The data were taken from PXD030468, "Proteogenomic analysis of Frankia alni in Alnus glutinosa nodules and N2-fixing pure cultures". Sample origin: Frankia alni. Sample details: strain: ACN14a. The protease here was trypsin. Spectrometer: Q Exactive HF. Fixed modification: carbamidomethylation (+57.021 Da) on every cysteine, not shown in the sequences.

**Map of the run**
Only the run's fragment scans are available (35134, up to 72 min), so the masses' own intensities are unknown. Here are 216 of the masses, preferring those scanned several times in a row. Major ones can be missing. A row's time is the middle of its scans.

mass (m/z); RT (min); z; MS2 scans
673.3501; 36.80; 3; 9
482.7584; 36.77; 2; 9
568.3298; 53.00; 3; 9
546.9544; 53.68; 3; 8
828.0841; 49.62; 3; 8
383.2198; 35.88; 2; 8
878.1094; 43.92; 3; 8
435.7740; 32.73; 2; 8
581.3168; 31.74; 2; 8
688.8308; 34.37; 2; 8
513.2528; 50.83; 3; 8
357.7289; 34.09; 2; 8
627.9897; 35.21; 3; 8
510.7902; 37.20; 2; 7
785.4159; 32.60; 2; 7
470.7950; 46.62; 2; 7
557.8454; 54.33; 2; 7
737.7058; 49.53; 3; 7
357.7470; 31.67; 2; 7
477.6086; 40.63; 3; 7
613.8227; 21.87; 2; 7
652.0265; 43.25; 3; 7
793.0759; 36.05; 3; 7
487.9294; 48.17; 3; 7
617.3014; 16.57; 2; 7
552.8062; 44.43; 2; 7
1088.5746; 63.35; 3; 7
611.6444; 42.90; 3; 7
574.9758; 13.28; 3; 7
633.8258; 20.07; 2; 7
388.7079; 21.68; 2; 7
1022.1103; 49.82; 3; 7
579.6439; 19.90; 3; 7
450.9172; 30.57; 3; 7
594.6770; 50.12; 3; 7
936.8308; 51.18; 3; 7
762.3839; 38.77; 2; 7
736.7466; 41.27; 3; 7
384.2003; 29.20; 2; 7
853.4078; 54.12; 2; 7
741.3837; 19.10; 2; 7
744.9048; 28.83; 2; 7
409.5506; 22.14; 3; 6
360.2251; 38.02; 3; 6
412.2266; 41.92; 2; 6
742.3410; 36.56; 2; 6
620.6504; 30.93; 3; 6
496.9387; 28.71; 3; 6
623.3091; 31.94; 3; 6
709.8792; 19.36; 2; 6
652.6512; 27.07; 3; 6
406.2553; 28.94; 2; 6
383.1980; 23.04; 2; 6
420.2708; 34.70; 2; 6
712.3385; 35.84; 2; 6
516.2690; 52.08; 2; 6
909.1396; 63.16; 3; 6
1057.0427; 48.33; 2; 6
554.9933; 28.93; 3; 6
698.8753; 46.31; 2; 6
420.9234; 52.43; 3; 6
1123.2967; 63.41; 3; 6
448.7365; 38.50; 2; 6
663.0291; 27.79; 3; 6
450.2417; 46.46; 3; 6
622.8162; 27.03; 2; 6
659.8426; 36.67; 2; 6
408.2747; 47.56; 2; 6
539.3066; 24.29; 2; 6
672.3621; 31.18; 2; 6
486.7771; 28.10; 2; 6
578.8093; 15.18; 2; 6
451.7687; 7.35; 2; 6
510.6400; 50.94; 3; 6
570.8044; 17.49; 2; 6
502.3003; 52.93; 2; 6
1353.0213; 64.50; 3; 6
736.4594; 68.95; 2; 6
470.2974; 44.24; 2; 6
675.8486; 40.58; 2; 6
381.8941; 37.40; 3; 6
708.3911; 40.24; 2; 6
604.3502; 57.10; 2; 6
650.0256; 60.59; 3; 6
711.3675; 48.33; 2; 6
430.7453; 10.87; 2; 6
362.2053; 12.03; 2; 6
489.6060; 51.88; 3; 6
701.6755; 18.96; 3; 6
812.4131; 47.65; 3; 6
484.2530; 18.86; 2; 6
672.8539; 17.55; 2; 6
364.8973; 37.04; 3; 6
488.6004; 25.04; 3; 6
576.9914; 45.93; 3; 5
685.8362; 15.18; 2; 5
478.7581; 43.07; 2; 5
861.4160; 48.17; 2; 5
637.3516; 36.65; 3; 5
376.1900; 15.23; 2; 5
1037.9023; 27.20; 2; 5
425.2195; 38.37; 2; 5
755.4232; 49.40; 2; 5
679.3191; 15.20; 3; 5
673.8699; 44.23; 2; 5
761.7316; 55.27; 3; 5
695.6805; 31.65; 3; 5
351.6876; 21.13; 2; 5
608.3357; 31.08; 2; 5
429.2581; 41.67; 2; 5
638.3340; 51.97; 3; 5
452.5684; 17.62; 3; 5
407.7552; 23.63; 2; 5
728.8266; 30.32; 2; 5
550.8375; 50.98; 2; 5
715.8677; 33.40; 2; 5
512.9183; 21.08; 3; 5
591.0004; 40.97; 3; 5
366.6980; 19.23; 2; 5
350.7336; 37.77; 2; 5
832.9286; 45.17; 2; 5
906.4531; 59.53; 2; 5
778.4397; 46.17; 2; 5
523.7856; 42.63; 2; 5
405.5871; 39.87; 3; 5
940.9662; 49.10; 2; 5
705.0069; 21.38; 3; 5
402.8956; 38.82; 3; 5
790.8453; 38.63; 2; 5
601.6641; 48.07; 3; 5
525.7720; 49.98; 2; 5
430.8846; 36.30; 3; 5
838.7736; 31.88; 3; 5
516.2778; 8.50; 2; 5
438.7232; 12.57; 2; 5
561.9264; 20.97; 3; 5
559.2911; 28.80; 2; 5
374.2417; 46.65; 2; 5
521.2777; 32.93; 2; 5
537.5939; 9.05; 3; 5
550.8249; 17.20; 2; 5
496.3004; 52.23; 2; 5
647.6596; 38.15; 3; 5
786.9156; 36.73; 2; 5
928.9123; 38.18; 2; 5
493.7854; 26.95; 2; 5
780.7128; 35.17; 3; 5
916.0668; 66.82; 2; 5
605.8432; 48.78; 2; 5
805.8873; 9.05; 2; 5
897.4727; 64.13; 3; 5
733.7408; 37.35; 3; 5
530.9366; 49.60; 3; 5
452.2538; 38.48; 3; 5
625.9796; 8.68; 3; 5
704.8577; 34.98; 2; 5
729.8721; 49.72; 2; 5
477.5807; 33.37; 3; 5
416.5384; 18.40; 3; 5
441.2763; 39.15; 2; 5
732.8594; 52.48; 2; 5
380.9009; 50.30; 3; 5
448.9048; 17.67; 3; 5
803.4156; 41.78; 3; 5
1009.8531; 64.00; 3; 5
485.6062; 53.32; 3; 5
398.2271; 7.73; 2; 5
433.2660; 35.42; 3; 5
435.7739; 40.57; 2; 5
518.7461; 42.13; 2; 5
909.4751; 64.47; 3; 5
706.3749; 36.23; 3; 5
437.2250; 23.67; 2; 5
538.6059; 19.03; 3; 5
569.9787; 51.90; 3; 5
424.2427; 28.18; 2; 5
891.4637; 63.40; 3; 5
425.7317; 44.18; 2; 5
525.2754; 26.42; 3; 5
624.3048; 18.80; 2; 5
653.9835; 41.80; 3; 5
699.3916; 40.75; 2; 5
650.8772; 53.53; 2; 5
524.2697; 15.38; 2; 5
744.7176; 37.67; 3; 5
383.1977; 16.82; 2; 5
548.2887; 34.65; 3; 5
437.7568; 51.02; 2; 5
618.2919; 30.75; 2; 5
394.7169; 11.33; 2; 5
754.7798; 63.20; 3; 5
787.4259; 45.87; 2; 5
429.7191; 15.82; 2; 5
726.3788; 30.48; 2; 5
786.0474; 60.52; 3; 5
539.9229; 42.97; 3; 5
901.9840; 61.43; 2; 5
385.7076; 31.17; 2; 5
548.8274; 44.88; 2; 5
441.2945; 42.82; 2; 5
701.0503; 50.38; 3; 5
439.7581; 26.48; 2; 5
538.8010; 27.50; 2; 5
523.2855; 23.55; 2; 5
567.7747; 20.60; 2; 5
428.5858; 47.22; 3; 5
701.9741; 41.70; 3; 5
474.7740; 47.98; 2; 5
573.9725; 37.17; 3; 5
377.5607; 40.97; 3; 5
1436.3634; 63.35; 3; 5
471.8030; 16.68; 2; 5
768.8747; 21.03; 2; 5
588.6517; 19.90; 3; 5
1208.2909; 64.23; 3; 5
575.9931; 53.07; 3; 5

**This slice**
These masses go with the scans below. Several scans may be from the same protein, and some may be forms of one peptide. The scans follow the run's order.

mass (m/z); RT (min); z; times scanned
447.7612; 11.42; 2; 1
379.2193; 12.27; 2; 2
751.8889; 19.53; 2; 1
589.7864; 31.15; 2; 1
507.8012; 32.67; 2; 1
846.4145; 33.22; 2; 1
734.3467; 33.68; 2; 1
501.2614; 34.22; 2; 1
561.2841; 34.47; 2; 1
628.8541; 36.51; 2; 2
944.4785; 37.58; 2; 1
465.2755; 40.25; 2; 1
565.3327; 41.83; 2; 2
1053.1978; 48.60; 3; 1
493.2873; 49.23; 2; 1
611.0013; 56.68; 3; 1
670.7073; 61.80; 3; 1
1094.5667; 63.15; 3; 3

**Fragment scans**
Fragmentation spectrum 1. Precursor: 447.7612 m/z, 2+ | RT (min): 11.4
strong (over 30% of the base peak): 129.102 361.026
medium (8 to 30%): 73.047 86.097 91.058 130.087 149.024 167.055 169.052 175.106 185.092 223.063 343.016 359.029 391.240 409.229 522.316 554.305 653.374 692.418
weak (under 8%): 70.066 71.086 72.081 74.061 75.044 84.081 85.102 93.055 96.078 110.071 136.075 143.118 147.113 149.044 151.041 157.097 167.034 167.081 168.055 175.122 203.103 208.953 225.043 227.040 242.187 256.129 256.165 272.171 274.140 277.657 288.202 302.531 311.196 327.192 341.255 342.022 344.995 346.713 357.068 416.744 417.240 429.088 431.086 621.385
Peak annotations: y(1) +R (175.122), y(2) +P (272.171), y(3) +H (409.229), y(4) +L (522.316), y(5) +V (621.385), y(5)++ (311.196), y(6) +A (692.418), y(6)++ (346.713), b(2) +TT (203.103), b(3) +A (274.140), b(2)-H2O (185.092), b(3)-H2O (256.129), a(1) (74.061), a(2) (175.106), immonium P (70.066), immonium V (72.081), immonium L/I (86.097), immonium H (110.071)
Matches: {"TTAVLHPR": "99%"}
From: Oxidoreductase (FRAAL3017, Q0RLE3)

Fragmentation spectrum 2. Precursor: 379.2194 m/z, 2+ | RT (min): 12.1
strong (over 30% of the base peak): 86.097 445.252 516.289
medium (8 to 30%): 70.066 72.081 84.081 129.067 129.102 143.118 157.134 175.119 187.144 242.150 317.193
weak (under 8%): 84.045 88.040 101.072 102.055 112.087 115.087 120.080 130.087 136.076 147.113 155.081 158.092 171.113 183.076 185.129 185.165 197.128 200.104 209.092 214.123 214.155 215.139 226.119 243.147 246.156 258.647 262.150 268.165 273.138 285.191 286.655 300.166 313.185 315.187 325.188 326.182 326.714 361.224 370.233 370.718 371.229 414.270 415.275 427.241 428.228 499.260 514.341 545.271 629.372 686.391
Peak annotations: y(1) +R (175.119), y(2) +A (246.156), y(3) +A (317.193), y(4) +Q (445.252), y(5) +A (516.289), y(5)++ (258.647), y(6) +L (629.372), y(6)++ (315.187), y(7) +G (686.391), b(2) +AG (129.067), b(3) +L (242.150), b(4) +A (313.185), y(1)-NH3 (158.092), y(3)-NH3 (300.166), y(4)-H2O (427.241), y(4)-NH3 (428.228), y(5)-NH3 (499.260), a(2) (101.072), a(3) (214.155), a(4) (285.191), int GL-CO (143.118), int LA-CO (157.134), int GL (171.113), int LA (185.129), int AQ (200.104), immonium Q-NH3 (84.045), immonium L/I (86.097), immonium R-NH3 (112.087)
Matches: {"AGLAQAAR": "99%"}
From: Stress-inducible protein putative adenine nucleotide-binding domain (FRAAL4243, Q0RHY8)

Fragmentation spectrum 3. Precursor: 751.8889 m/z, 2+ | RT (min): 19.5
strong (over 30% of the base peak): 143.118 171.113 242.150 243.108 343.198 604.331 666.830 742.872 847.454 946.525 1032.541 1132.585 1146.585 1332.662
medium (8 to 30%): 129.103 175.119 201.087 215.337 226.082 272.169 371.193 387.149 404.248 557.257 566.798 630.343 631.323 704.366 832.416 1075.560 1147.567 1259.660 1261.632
Peak annotations: no assignments
Matches: unassigned

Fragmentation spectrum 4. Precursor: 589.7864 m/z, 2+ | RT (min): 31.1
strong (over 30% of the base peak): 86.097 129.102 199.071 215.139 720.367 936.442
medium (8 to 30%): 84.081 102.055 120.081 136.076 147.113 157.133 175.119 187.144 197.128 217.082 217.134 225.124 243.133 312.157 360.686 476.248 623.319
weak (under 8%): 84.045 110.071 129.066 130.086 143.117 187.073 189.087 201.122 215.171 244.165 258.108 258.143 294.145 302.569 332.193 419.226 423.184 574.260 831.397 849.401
Peak annotations: y(1) +K (147.113), y(3) +GQ (332.193), y(4) +S (419.226), y(5) +G (476.248), y(6) +F (623.319), y(6)++ (312.157), y(7) +P (720.367), y(7)++ (360.686), y(8) +E (849.401), y(9) +S (936.442), b(2) +EL (243.133), y(1)-H2O (129.102), y(1)-NH3 (130.086), y(2)-NH3 (258.143), y(8)-H2O (831.397), b(2)-H2O (225.124), a(1) (102.055), a(2) (215.139), int SE-CO (189.087), int SE-H2O (199.071), int LS (201.122), int SE (217.082), int PFGSGQ (574.260), immonium E-H2O (84.045), immonium K-NH3 (84.081), immonium L/I (86.097), immonium F (120.081)
Matches: {"ELSEPFGSGQK": "99%"}
From: Adenylosuccinate lyase (purB, Q0RB98)

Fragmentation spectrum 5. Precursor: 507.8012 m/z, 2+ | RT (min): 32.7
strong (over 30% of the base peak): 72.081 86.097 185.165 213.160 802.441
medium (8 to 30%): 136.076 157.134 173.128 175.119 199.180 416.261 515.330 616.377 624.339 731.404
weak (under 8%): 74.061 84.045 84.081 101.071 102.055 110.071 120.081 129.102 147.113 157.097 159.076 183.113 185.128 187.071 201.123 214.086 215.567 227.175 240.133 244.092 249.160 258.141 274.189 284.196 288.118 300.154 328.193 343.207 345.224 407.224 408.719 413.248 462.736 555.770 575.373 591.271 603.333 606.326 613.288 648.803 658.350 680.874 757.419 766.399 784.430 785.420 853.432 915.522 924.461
Peak annotations: y(1) +R (175.119), y(2) +V (274.189), y(3) +A (345.224), y(4) +A (416.261), y(5) +V (515.330), y(6) +T (616.377), y(7) +D (731.404), y(8) +A (802.441), y(9) +L (915.522), b(2) +VL (213.160), b(3) +A (284.196), y(8)-H2O (784.430), y(8)-NH3 (785.420), a(2) (185.165), int LA-CO (157.134), int AD-CO (159.076), int TV-CO (173.128), int TV-H2O (183.113), int LA (185.128), int AD (187.071), int TV (201.123), int ADT (288.118), int LAD (300.154), immonium V (72.081), immonium T (74.061), immonium L/I (86.097)
Matches: {"VLADTVAAVR": "99%"}
From: Stress-inducible protein putative adenine nucleotide-binding domain (FRAAL4243, Q0RHY8)

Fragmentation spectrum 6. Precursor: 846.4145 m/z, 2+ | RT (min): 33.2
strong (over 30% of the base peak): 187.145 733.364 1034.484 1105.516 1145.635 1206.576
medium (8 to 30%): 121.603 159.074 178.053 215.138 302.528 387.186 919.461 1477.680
Peak annotations: y(7) (733.364), y(9) +SV (919.461), y(10) +D (1034.484), y(11) +A (1105.516), y(12) +T (1206.576), y(15) +GDV (1477.680), b(2) +TL (215.138), b(4) +GD (387.186), a(2) (187.145)
Matches: {"TLGDVTADSVTAQSGNR": "90%"}
From: UPF0182 protein FRAAL6027 (FRAAL6027, Q0RD23)

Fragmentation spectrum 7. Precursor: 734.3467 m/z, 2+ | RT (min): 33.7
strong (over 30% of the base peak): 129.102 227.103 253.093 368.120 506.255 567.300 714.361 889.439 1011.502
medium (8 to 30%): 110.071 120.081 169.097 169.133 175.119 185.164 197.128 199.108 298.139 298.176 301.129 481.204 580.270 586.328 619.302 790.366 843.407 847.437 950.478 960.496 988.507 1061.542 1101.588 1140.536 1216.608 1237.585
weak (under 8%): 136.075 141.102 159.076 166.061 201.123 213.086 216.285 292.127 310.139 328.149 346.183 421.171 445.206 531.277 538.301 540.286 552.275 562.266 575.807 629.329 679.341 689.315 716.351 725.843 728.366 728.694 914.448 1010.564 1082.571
Peak annotations: y(1) +R (175.119), y(5) (567.300), y(6) +F (714.361), y(7) +E (843.407), y(8) +A (914.448), y(9) +P (1011.502), y(9)++ (506.255), y(10) +E (1140.536), y(11) +P (1237.585), y(11)++ (619.302), b(3) +[Acetyl]-STP (328.149), y(10)-NH3++ (562.266), b(2)-H2O (213.086), b(3)-H2O (310.139), prec-NH3++ (725.843), int EPA (298.139), int PAEF (445.206), immonium H (110.071), immonium F (120.081)
Matches: {"[Acetyl]-STPEPAEFPASHR": "99%"}
From: Oxidoreductase (FRAAL3017, Q0RLE3)

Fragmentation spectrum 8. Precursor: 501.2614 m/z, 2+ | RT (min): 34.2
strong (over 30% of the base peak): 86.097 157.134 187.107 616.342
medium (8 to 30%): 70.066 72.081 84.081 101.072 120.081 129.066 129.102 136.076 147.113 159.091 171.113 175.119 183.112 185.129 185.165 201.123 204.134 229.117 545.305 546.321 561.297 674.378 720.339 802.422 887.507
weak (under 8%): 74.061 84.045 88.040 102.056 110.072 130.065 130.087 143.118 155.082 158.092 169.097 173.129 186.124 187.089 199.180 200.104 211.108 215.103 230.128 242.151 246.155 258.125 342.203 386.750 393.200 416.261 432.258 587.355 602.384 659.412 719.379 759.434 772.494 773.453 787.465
Peak annotations: y(1) +R (175.119), y(2) +A (246.155), y(4) +AV (416.261), y(5) +E (545.305), y(6) +A (616.342), y(7) +W (802.422), b(2) +GA (129.066), b(3) +A (200.104), y(1)-NH3 (158.092), y(7)-NH3++ (393.200), a(2) (101.072), int AVA (242.151), immonium V (72.081), immonium E-H2O (84.045), immonium E (102.056), immonium W (159.091)
Matches: {"GAAWAEAVAR": "99%"}
From: Fatty acid oxidation complex alpha-subunit (FRAAL2096, Q0RNZ0)

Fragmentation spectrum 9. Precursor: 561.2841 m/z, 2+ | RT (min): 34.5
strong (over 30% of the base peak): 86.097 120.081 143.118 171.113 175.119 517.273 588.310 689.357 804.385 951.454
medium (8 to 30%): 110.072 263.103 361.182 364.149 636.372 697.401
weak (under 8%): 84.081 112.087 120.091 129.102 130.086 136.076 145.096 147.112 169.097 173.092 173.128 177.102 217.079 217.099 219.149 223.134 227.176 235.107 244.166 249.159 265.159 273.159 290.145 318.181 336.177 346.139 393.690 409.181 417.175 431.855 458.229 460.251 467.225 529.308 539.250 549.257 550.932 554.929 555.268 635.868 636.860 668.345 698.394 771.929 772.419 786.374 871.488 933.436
Peak annotations: y(1) +R (175.119), y(2) +D (290.145), y(3) +A (361.182), y(4) +V (460.251), y(5) +G (517.273), y(6) +A (588.310), y(7) +T (689.357), y(8) +D (804.385), y(9) +F (951.454), b(2) +AV (171.113), b(3) +F (318.181), y(7)-H2O++ (336.177), y(8)-H2O (786.374), y(8)-H2O++ (393.690), y(9)-H2O (933.436), y(9)-H2O++ (467.225), a(2) (143.118), int TA-CO (145.096), int TA (173.092), int FD-CO (235.107), int FD (263.103), int FDT-H2O (346.139), int FDT (364.149), immonium R-NH3 (112.087), immonium F (120.081)
Matches: {"AVFDTAGVADR": "99%"}
From: Stress-inducible protein putative adenine nucleotide-binding domain (FRAAL4243, Q0RHY8)

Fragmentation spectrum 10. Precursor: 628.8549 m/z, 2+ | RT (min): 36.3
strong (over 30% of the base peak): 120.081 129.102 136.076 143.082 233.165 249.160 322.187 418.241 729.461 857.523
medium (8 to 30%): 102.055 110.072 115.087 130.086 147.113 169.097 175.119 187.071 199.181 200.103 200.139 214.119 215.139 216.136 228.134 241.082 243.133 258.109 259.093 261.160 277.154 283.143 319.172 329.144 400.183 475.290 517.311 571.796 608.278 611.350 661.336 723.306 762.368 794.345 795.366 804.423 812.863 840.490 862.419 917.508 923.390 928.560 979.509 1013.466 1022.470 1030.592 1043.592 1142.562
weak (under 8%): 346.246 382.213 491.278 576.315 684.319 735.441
Peak annotations: y(1) +R (175.119), y(3) +GS (319.172), y(4) +V (418.241), y(5) +V (517.311), y(7) +VL (729.461), y(8) +Q (857.523), y(9) +A (928.560), y(10) +D (1043.592), b(2) +AA (143.082), b(3) +A (214.119), b(4) +D (329.144), b(5) +A (400.183), y(8)-NH3 (840.490), a(2) (115.087), int AAD (258.109)
Matches: {"AAADAQVLVVGSR": "90%"}
From: Stress-inducible protein putative adenine nucleotide-binding domain (FRAAL4243, Q0RHY8)

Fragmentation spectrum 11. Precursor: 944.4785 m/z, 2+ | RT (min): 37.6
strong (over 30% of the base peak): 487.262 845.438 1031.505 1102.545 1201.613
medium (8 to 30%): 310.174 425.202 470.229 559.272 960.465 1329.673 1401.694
Peak annotations: y(4) (487.262), y(8) (845.438), y(9) +D (960.465), y(10) +A (1031.505), y(11) +A (1102.545), y(12) +V (1201.613), y(13) +Q (1329.673), b(6) (559.272), b(15) (1401.694), b(5)-H2O (470.229)
Matches: {"TDVTAAQVAADTGTVPNTR": "90%"}
From: UPF0182 protein FRAAL6027 (FRAAL6027, Q0RD23)

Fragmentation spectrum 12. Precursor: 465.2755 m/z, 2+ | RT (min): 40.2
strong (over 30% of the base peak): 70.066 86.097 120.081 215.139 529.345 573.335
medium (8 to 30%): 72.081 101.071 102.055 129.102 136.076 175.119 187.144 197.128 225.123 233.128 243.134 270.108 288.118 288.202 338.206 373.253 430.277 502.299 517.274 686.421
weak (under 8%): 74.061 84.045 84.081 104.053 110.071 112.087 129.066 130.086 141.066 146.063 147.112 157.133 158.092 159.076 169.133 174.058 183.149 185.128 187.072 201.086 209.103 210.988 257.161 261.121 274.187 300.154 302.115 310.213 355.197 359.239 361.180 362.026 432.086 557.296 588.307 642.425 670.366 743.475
Peak annotations: y(1) +R (175.119), y(2) +L (288.202), y(3) +A (359.239), y(4) +A (430.277), y(5) +V (529.345), y(6) +L (642.425), y(7) +T (743.475), b(2) +AD (187.072), b(3) +T (288.118), y(1)-NH3 (158.092), b(3)-H2O (270.108), a(2) (159.076), immonium V (72.081), immonium T (74.061), immonium L/I (86.097), immonium R-NH3 (112.087)
Matches: {"ADTLVAALR": "99%"}
From: Adenylosuccinate lyase (purB, Q0RB98)

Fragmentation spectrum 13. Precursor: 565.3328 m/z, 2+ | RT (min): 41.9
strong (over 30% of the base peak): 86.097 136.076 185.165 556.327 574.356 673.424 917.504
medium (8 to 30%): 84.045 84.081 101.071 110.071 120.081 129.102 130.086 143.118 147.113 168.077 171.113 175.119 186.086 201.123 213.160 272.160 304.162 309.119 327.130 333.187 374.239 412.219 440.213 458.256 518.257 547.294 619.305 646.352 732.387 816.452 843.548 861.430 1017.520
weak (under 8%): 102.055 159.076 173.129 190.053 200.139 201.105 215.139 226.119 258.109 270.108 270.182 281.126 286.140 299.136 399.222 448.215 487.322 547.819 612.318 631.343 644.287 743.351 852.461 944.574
Peak annotations: y(1) +R (175.119), y(3) +TG (333.187), y(4) +D (448.215), y(6) +VV (646.352), y(8) +GL (816.452), y(9) +T (917.504), b(2) +LV (213.160), a(2) (185.165), prec-H2O++ (556.327), int GLV (270.182), int TGL (272.160), immonium L/I (86.097)
Matches: {"LVTGLVVDTGR": "98%"}
From: Adenylosuccinate lyase (purB, Q0RB98)

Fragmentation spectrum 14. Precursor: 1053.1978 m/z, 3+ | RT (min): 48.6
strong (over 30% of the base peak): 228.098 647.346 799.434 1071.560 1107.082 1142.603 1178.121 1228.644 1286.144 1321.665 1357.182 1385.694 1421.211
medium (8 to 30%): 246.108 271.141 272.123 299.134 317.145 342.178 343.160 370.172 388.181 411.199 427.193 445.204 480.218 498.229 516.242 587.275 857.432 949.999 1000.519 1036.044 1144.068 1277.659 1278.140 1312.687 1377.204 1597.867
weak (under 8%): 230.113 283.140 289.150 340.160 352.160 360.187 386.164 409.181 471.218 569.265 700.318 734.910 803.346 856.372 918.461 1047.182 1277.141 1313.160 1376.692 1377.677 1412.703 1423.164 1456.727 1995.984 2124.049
Peak annotations: y(7) (647.346), y(10) +GVD (918.461), y(15)++ (734.910), y(16) +E (1597.867), y(16)++ (799.434), y(19)++ +SVD (949.999), y(20)++ +T (1000.519), y(21)++ +A (1036.044), y(22)++ +A (1071.560), y(23)++ +A (1107.082), y(24)++ +A (1142.603), y(25)++ +A (1178.121), y(26)++ +T (1228.644), y(27)++ +D (1286.144), y(28)++ +A (1321.665), y(29)++ +A (1357.182), y(30)++ +G (1385.694), y(31)++ +A (1421.211), y(32)++ +A (1456.727), b(3) +SSA (246.108), b(4) +A (317.145), b(5) +A (388.181), b(6) +G (445.204), b(7) +A (516.242), b(8) +A (587.275), b(10) +DT (803.346), y(27)-H2O++ (1277.141), y(27)-NH3++ (1277.659), y(28)-H2O++ (1312.687), y(28)-NH3++ (1313.160), y(30)-H2O++ (1376.692), y(30)-NH3++ (1377.204), y(31)-NH3++ (1412.703), b(3)-H2O (228.098), b(4)-H2O (299.134), b(5)-H2O (370.172), b(6)-H2O (427.193), b(7)-H2O (498.229), b(8)-H2O (569.265), b(11)-H2O (856.372), b(24)-NH3 (2124.049), a(4) (289.150), a(5) (360.187), prec-H2O+++ (1047.182), int SAA (230.113), int AAAG (271.141), int GVD (272.123)
Matches: {"SSAAAGAADTAAAAATSVDERPVVVGVDGSAGSLR": "99%"}
From: Stress-inducible protein putative adenine nucleotide-binding domain (FRAAL4243, Q0RHY8)

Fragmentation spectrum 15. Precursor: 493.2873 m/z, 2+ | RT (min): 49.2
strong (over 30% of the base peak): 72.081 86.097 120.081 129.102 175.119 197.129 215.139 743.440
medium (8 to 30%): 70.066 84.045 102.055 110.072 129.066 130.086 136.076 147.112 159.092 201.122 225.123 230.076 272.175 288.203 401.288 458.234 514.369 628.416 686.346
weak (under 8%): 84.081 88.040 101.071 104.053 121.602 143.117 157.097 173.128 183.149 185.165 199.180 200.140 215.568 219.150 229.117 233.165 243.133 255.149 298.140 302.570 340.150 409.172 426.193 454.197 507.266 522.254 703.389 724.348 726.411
Peak annotations: y(1) +R (175.119), y(2) +L (288.203), y(3) +L (401.288), y(4) +L (514.369), y(5) +N (628.416), y(6) +D (743.440), b(2) +EI (243.133), y(6)-NH3 (726.411), b(2)-H2O (225.123), b(3)-H2O (340.150), b(4)-H2O (454.197), a(1) (102.055), a(2) (215.139), int ID-CO (201.122), int ID (229.117), int DN (230.076), immonium E-H2O (84.045), immonium L/I (86.097), immonium D (88.040)
Matches: {"EIDNLLLR": "99%"}
From: Fatty acid oxidation complex alpha-subunit (FRAAL2096, Q0RNZ0)

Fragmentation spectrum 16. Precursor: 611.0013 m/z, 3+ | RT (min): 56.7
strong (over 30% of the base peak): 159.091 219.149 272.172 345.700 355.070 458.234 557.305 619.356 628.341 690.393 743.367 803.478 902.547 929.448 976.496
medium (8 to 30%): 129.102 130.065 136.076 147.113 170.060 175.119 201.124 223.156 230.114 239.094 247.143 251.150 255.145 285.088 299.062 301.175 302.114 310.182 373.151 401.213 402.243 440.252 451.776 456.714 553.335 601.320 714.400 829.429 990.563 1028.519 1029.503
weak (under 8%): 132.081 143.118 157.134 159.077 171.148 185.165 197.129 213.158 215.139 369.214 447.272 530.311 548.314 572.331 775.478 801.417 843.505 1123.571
Peak annotations: y(1) +R (175.119), y(2) +P (272.172), y(3) +E (401.213), y(4) +G (458.234), y(5) +V (557.305), y(6) +A (628.341), y(7) +D (743.367), y(8) +W (929.448), y(9) +V (1028.519), b(2) +HL (251.150), b(4) +PV (447.272), b(5) +T (548.314), b(6) +A (619.356), b(6)++ (310.182), b(7) +A (690.393), b(7)++ (345.700), b(8) +L (803.478), b(8)++ (402.243), b(9) +V (902.547), b(9)++ (451.776), y(2)-NH3 (255.145), y(8)-NH3++ (456.714), b(5)-H2O (530.311), b(6)-H2O++ (301.175), a(2) (223.156), a(8) (775.478), int LV-CO (185.165), int PV (197.129), int VT (201.124), int LV (213.158), int WD (302.114), int PVTA (369.214), int WDA (373.151), int PVTAA (440.252), int PVTAAL (553.335), immonium W (159.091)
Matches: {"HLPVTAALVWDAVGEPR": "99%"}
From: Stress-inducible protein putative adenine nucleotide-binding domain (FRAAL4243, Q0RHY8)

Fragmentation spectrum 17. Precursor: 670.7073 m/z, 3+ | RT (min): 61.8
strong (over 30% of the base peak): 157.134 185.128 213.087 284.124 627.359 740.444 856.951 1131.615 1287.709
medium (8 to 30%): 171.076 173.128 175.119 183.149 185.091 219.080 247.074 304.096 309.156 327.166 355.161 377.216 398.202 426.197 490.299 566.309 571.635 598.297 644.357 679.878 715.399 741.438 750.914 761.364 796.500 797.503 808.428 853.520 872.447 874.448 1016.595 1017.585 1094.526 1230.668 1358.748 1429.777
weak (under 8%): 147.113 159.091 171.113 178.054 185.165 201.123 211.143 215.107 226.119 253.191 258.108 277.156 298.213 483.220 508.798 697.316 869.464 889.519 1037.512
Peak annotations: y(1) +R (175.119), y(3) +TT (377.216), y(4) +L (490.299), y(5) +H (627.359), y(6) +L (740.444), y(7) +L (853.520), y(8) +Y (1016.595), y(8)++ (508.798), y(9) +D (1131.615), y(9)++ (566.309), y(10) +V (1230.668), y(11) +G (1287.709), y(11)++ (644.357), y(12) +A (1358.748), y(12)++ (679.878), y(13) +A (1429.777), y(13)++ (715.399), y(14)++ +A (750.914), y(15)++ +D (808.428), y(16)++ +P (856.951), y(16)+++ (571.635), b(2) +IA (185.128), b(3) +L (298.213), a(2) (157.134), int LP-CO (183.149), int PD-CO (185.091), int LP (211.143), int PD (213.087), int DAA (258.108), int YL (277.156), int PDA (284.124), int PDAA (355.161), int PDAAA (426.197), int PDAAAG (483.220)
Matches: {"IALPDAAAGVDYLLHLTTR": "99%"}
From: Adenylosuccinate lyase (purB, Q0RB98)

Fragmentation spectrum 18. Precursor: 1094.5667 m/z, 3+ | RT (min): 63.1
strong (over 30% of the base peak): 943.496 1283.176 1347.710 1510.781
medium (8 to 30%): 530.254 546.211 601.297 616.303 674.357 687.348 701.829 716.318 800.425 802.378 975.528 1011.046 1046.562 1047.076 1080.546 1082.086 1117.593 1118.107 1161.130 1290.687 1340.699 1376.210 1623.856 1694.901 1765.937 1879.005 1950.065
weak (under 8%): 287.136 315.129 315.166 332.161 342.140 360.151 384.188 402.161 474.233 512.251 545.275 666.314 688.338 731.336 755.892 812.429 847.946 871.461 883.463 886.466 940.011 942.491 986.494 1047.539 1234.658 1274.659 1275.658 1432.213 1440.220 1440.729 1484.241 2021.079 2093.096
Peak annotations: no assignments
Matches: unknown

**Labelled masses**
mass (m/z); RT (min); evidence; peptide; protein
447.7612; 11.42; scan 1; TTAVLHPR; Oxidoreductase (Q0RLE3)
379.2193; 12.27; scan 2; AGLAQAAR; Stress-inducible protein putative adenine nucleotide-binding domain (Q0RHY8)
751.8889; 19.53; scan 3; unassigned; -
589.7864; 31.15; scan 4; ELSEPFGSGQK; purB
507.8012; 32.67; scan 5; VLADTVAAVR; Stress-inducible protein putative adenine nucleotide-binding domain (Q0RHY8)
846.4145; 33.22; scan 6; TLGDVTADSVTAQSGNR; FRAAL6027
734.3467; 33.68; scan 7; [Acetyl]-STPEPAEFPASHR; Oxidoreductase (Q0RLE3)
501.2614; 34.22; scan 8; GAAWAEAVAR; Fatty acid oxidation complex alpha-subunit (Q0RNZ0)
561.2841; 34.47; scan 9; AVFDTAGVADR; Stress-inducible protein putative adenine nucleotide-binding domain (Q0RHY8)
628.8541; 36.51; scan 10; AAADAQVLVVGSR; Stress-inducible protein putative adenine nucleotide-binding domain (Q0RHY8)
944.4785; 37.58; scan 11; TDVTAAQVAADTGTVPNTR; FRAAL6027
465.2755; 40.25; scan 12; ADTLVAALR; purB
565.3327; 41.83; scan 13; LVTGLVVDTGR; purB
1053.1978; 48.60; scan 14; SSAAAGAADTAAAAATSVDERPVVVGVDGSAGSLR; Stress-inducible protein putative adenine nucleotide-binding domain (Q0RHY8)
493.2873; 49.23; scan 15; EIDNLLLR; Fatty acid oxidation complex alpha-subunit (Q0RNZ0)
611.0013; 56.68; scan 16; HLPVTAALVWDAVGEPR; Stress-inducible protein putative adenine nucleotide-binding domain (Q0RHY8)
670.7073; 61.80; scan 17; IALPDAAAGVDYLLHLTTR; purB
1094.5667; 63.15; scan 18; unassigned; -

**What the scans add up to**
- Scans 1 and 7: 2 peptides of Oxidoreductase (FRAAL3017, Q0RLE3). These scans cover residues 2-14 and 121-128 of its 134 residues.
- Scans 2, 5, 9, 10, 14 and 16: 6 peptides of Stress-inducible protein putative adenine nucleotide-binding domain (FRAAL4243, Q0RHY8). These scans cover residues 25-60, 62-71, 142-176 and 259-271 of its 300 residues.
- Scans 4, 12, 13 and 17: 4 peptides of Adenylosuccinate lyase (purB, Q0RB98). These scans cover residues 119-127, 252-262 and 313-342 of its 435 residues.
- Scans 6 and 11: 2 peptides of UPF0182 protein FRAAL6027 (FRAAL6027, Q0RD23). These scans cover residues 345-363 and 600-616 of its 1026 residues.
- Scans 8 and 15: 2 peptides of Fatty acid oxidation complex alpha-subunit (FRAAL2096, Q0RNZ0). These scans cover residues 253-262 and 389-396 of its 715 residues.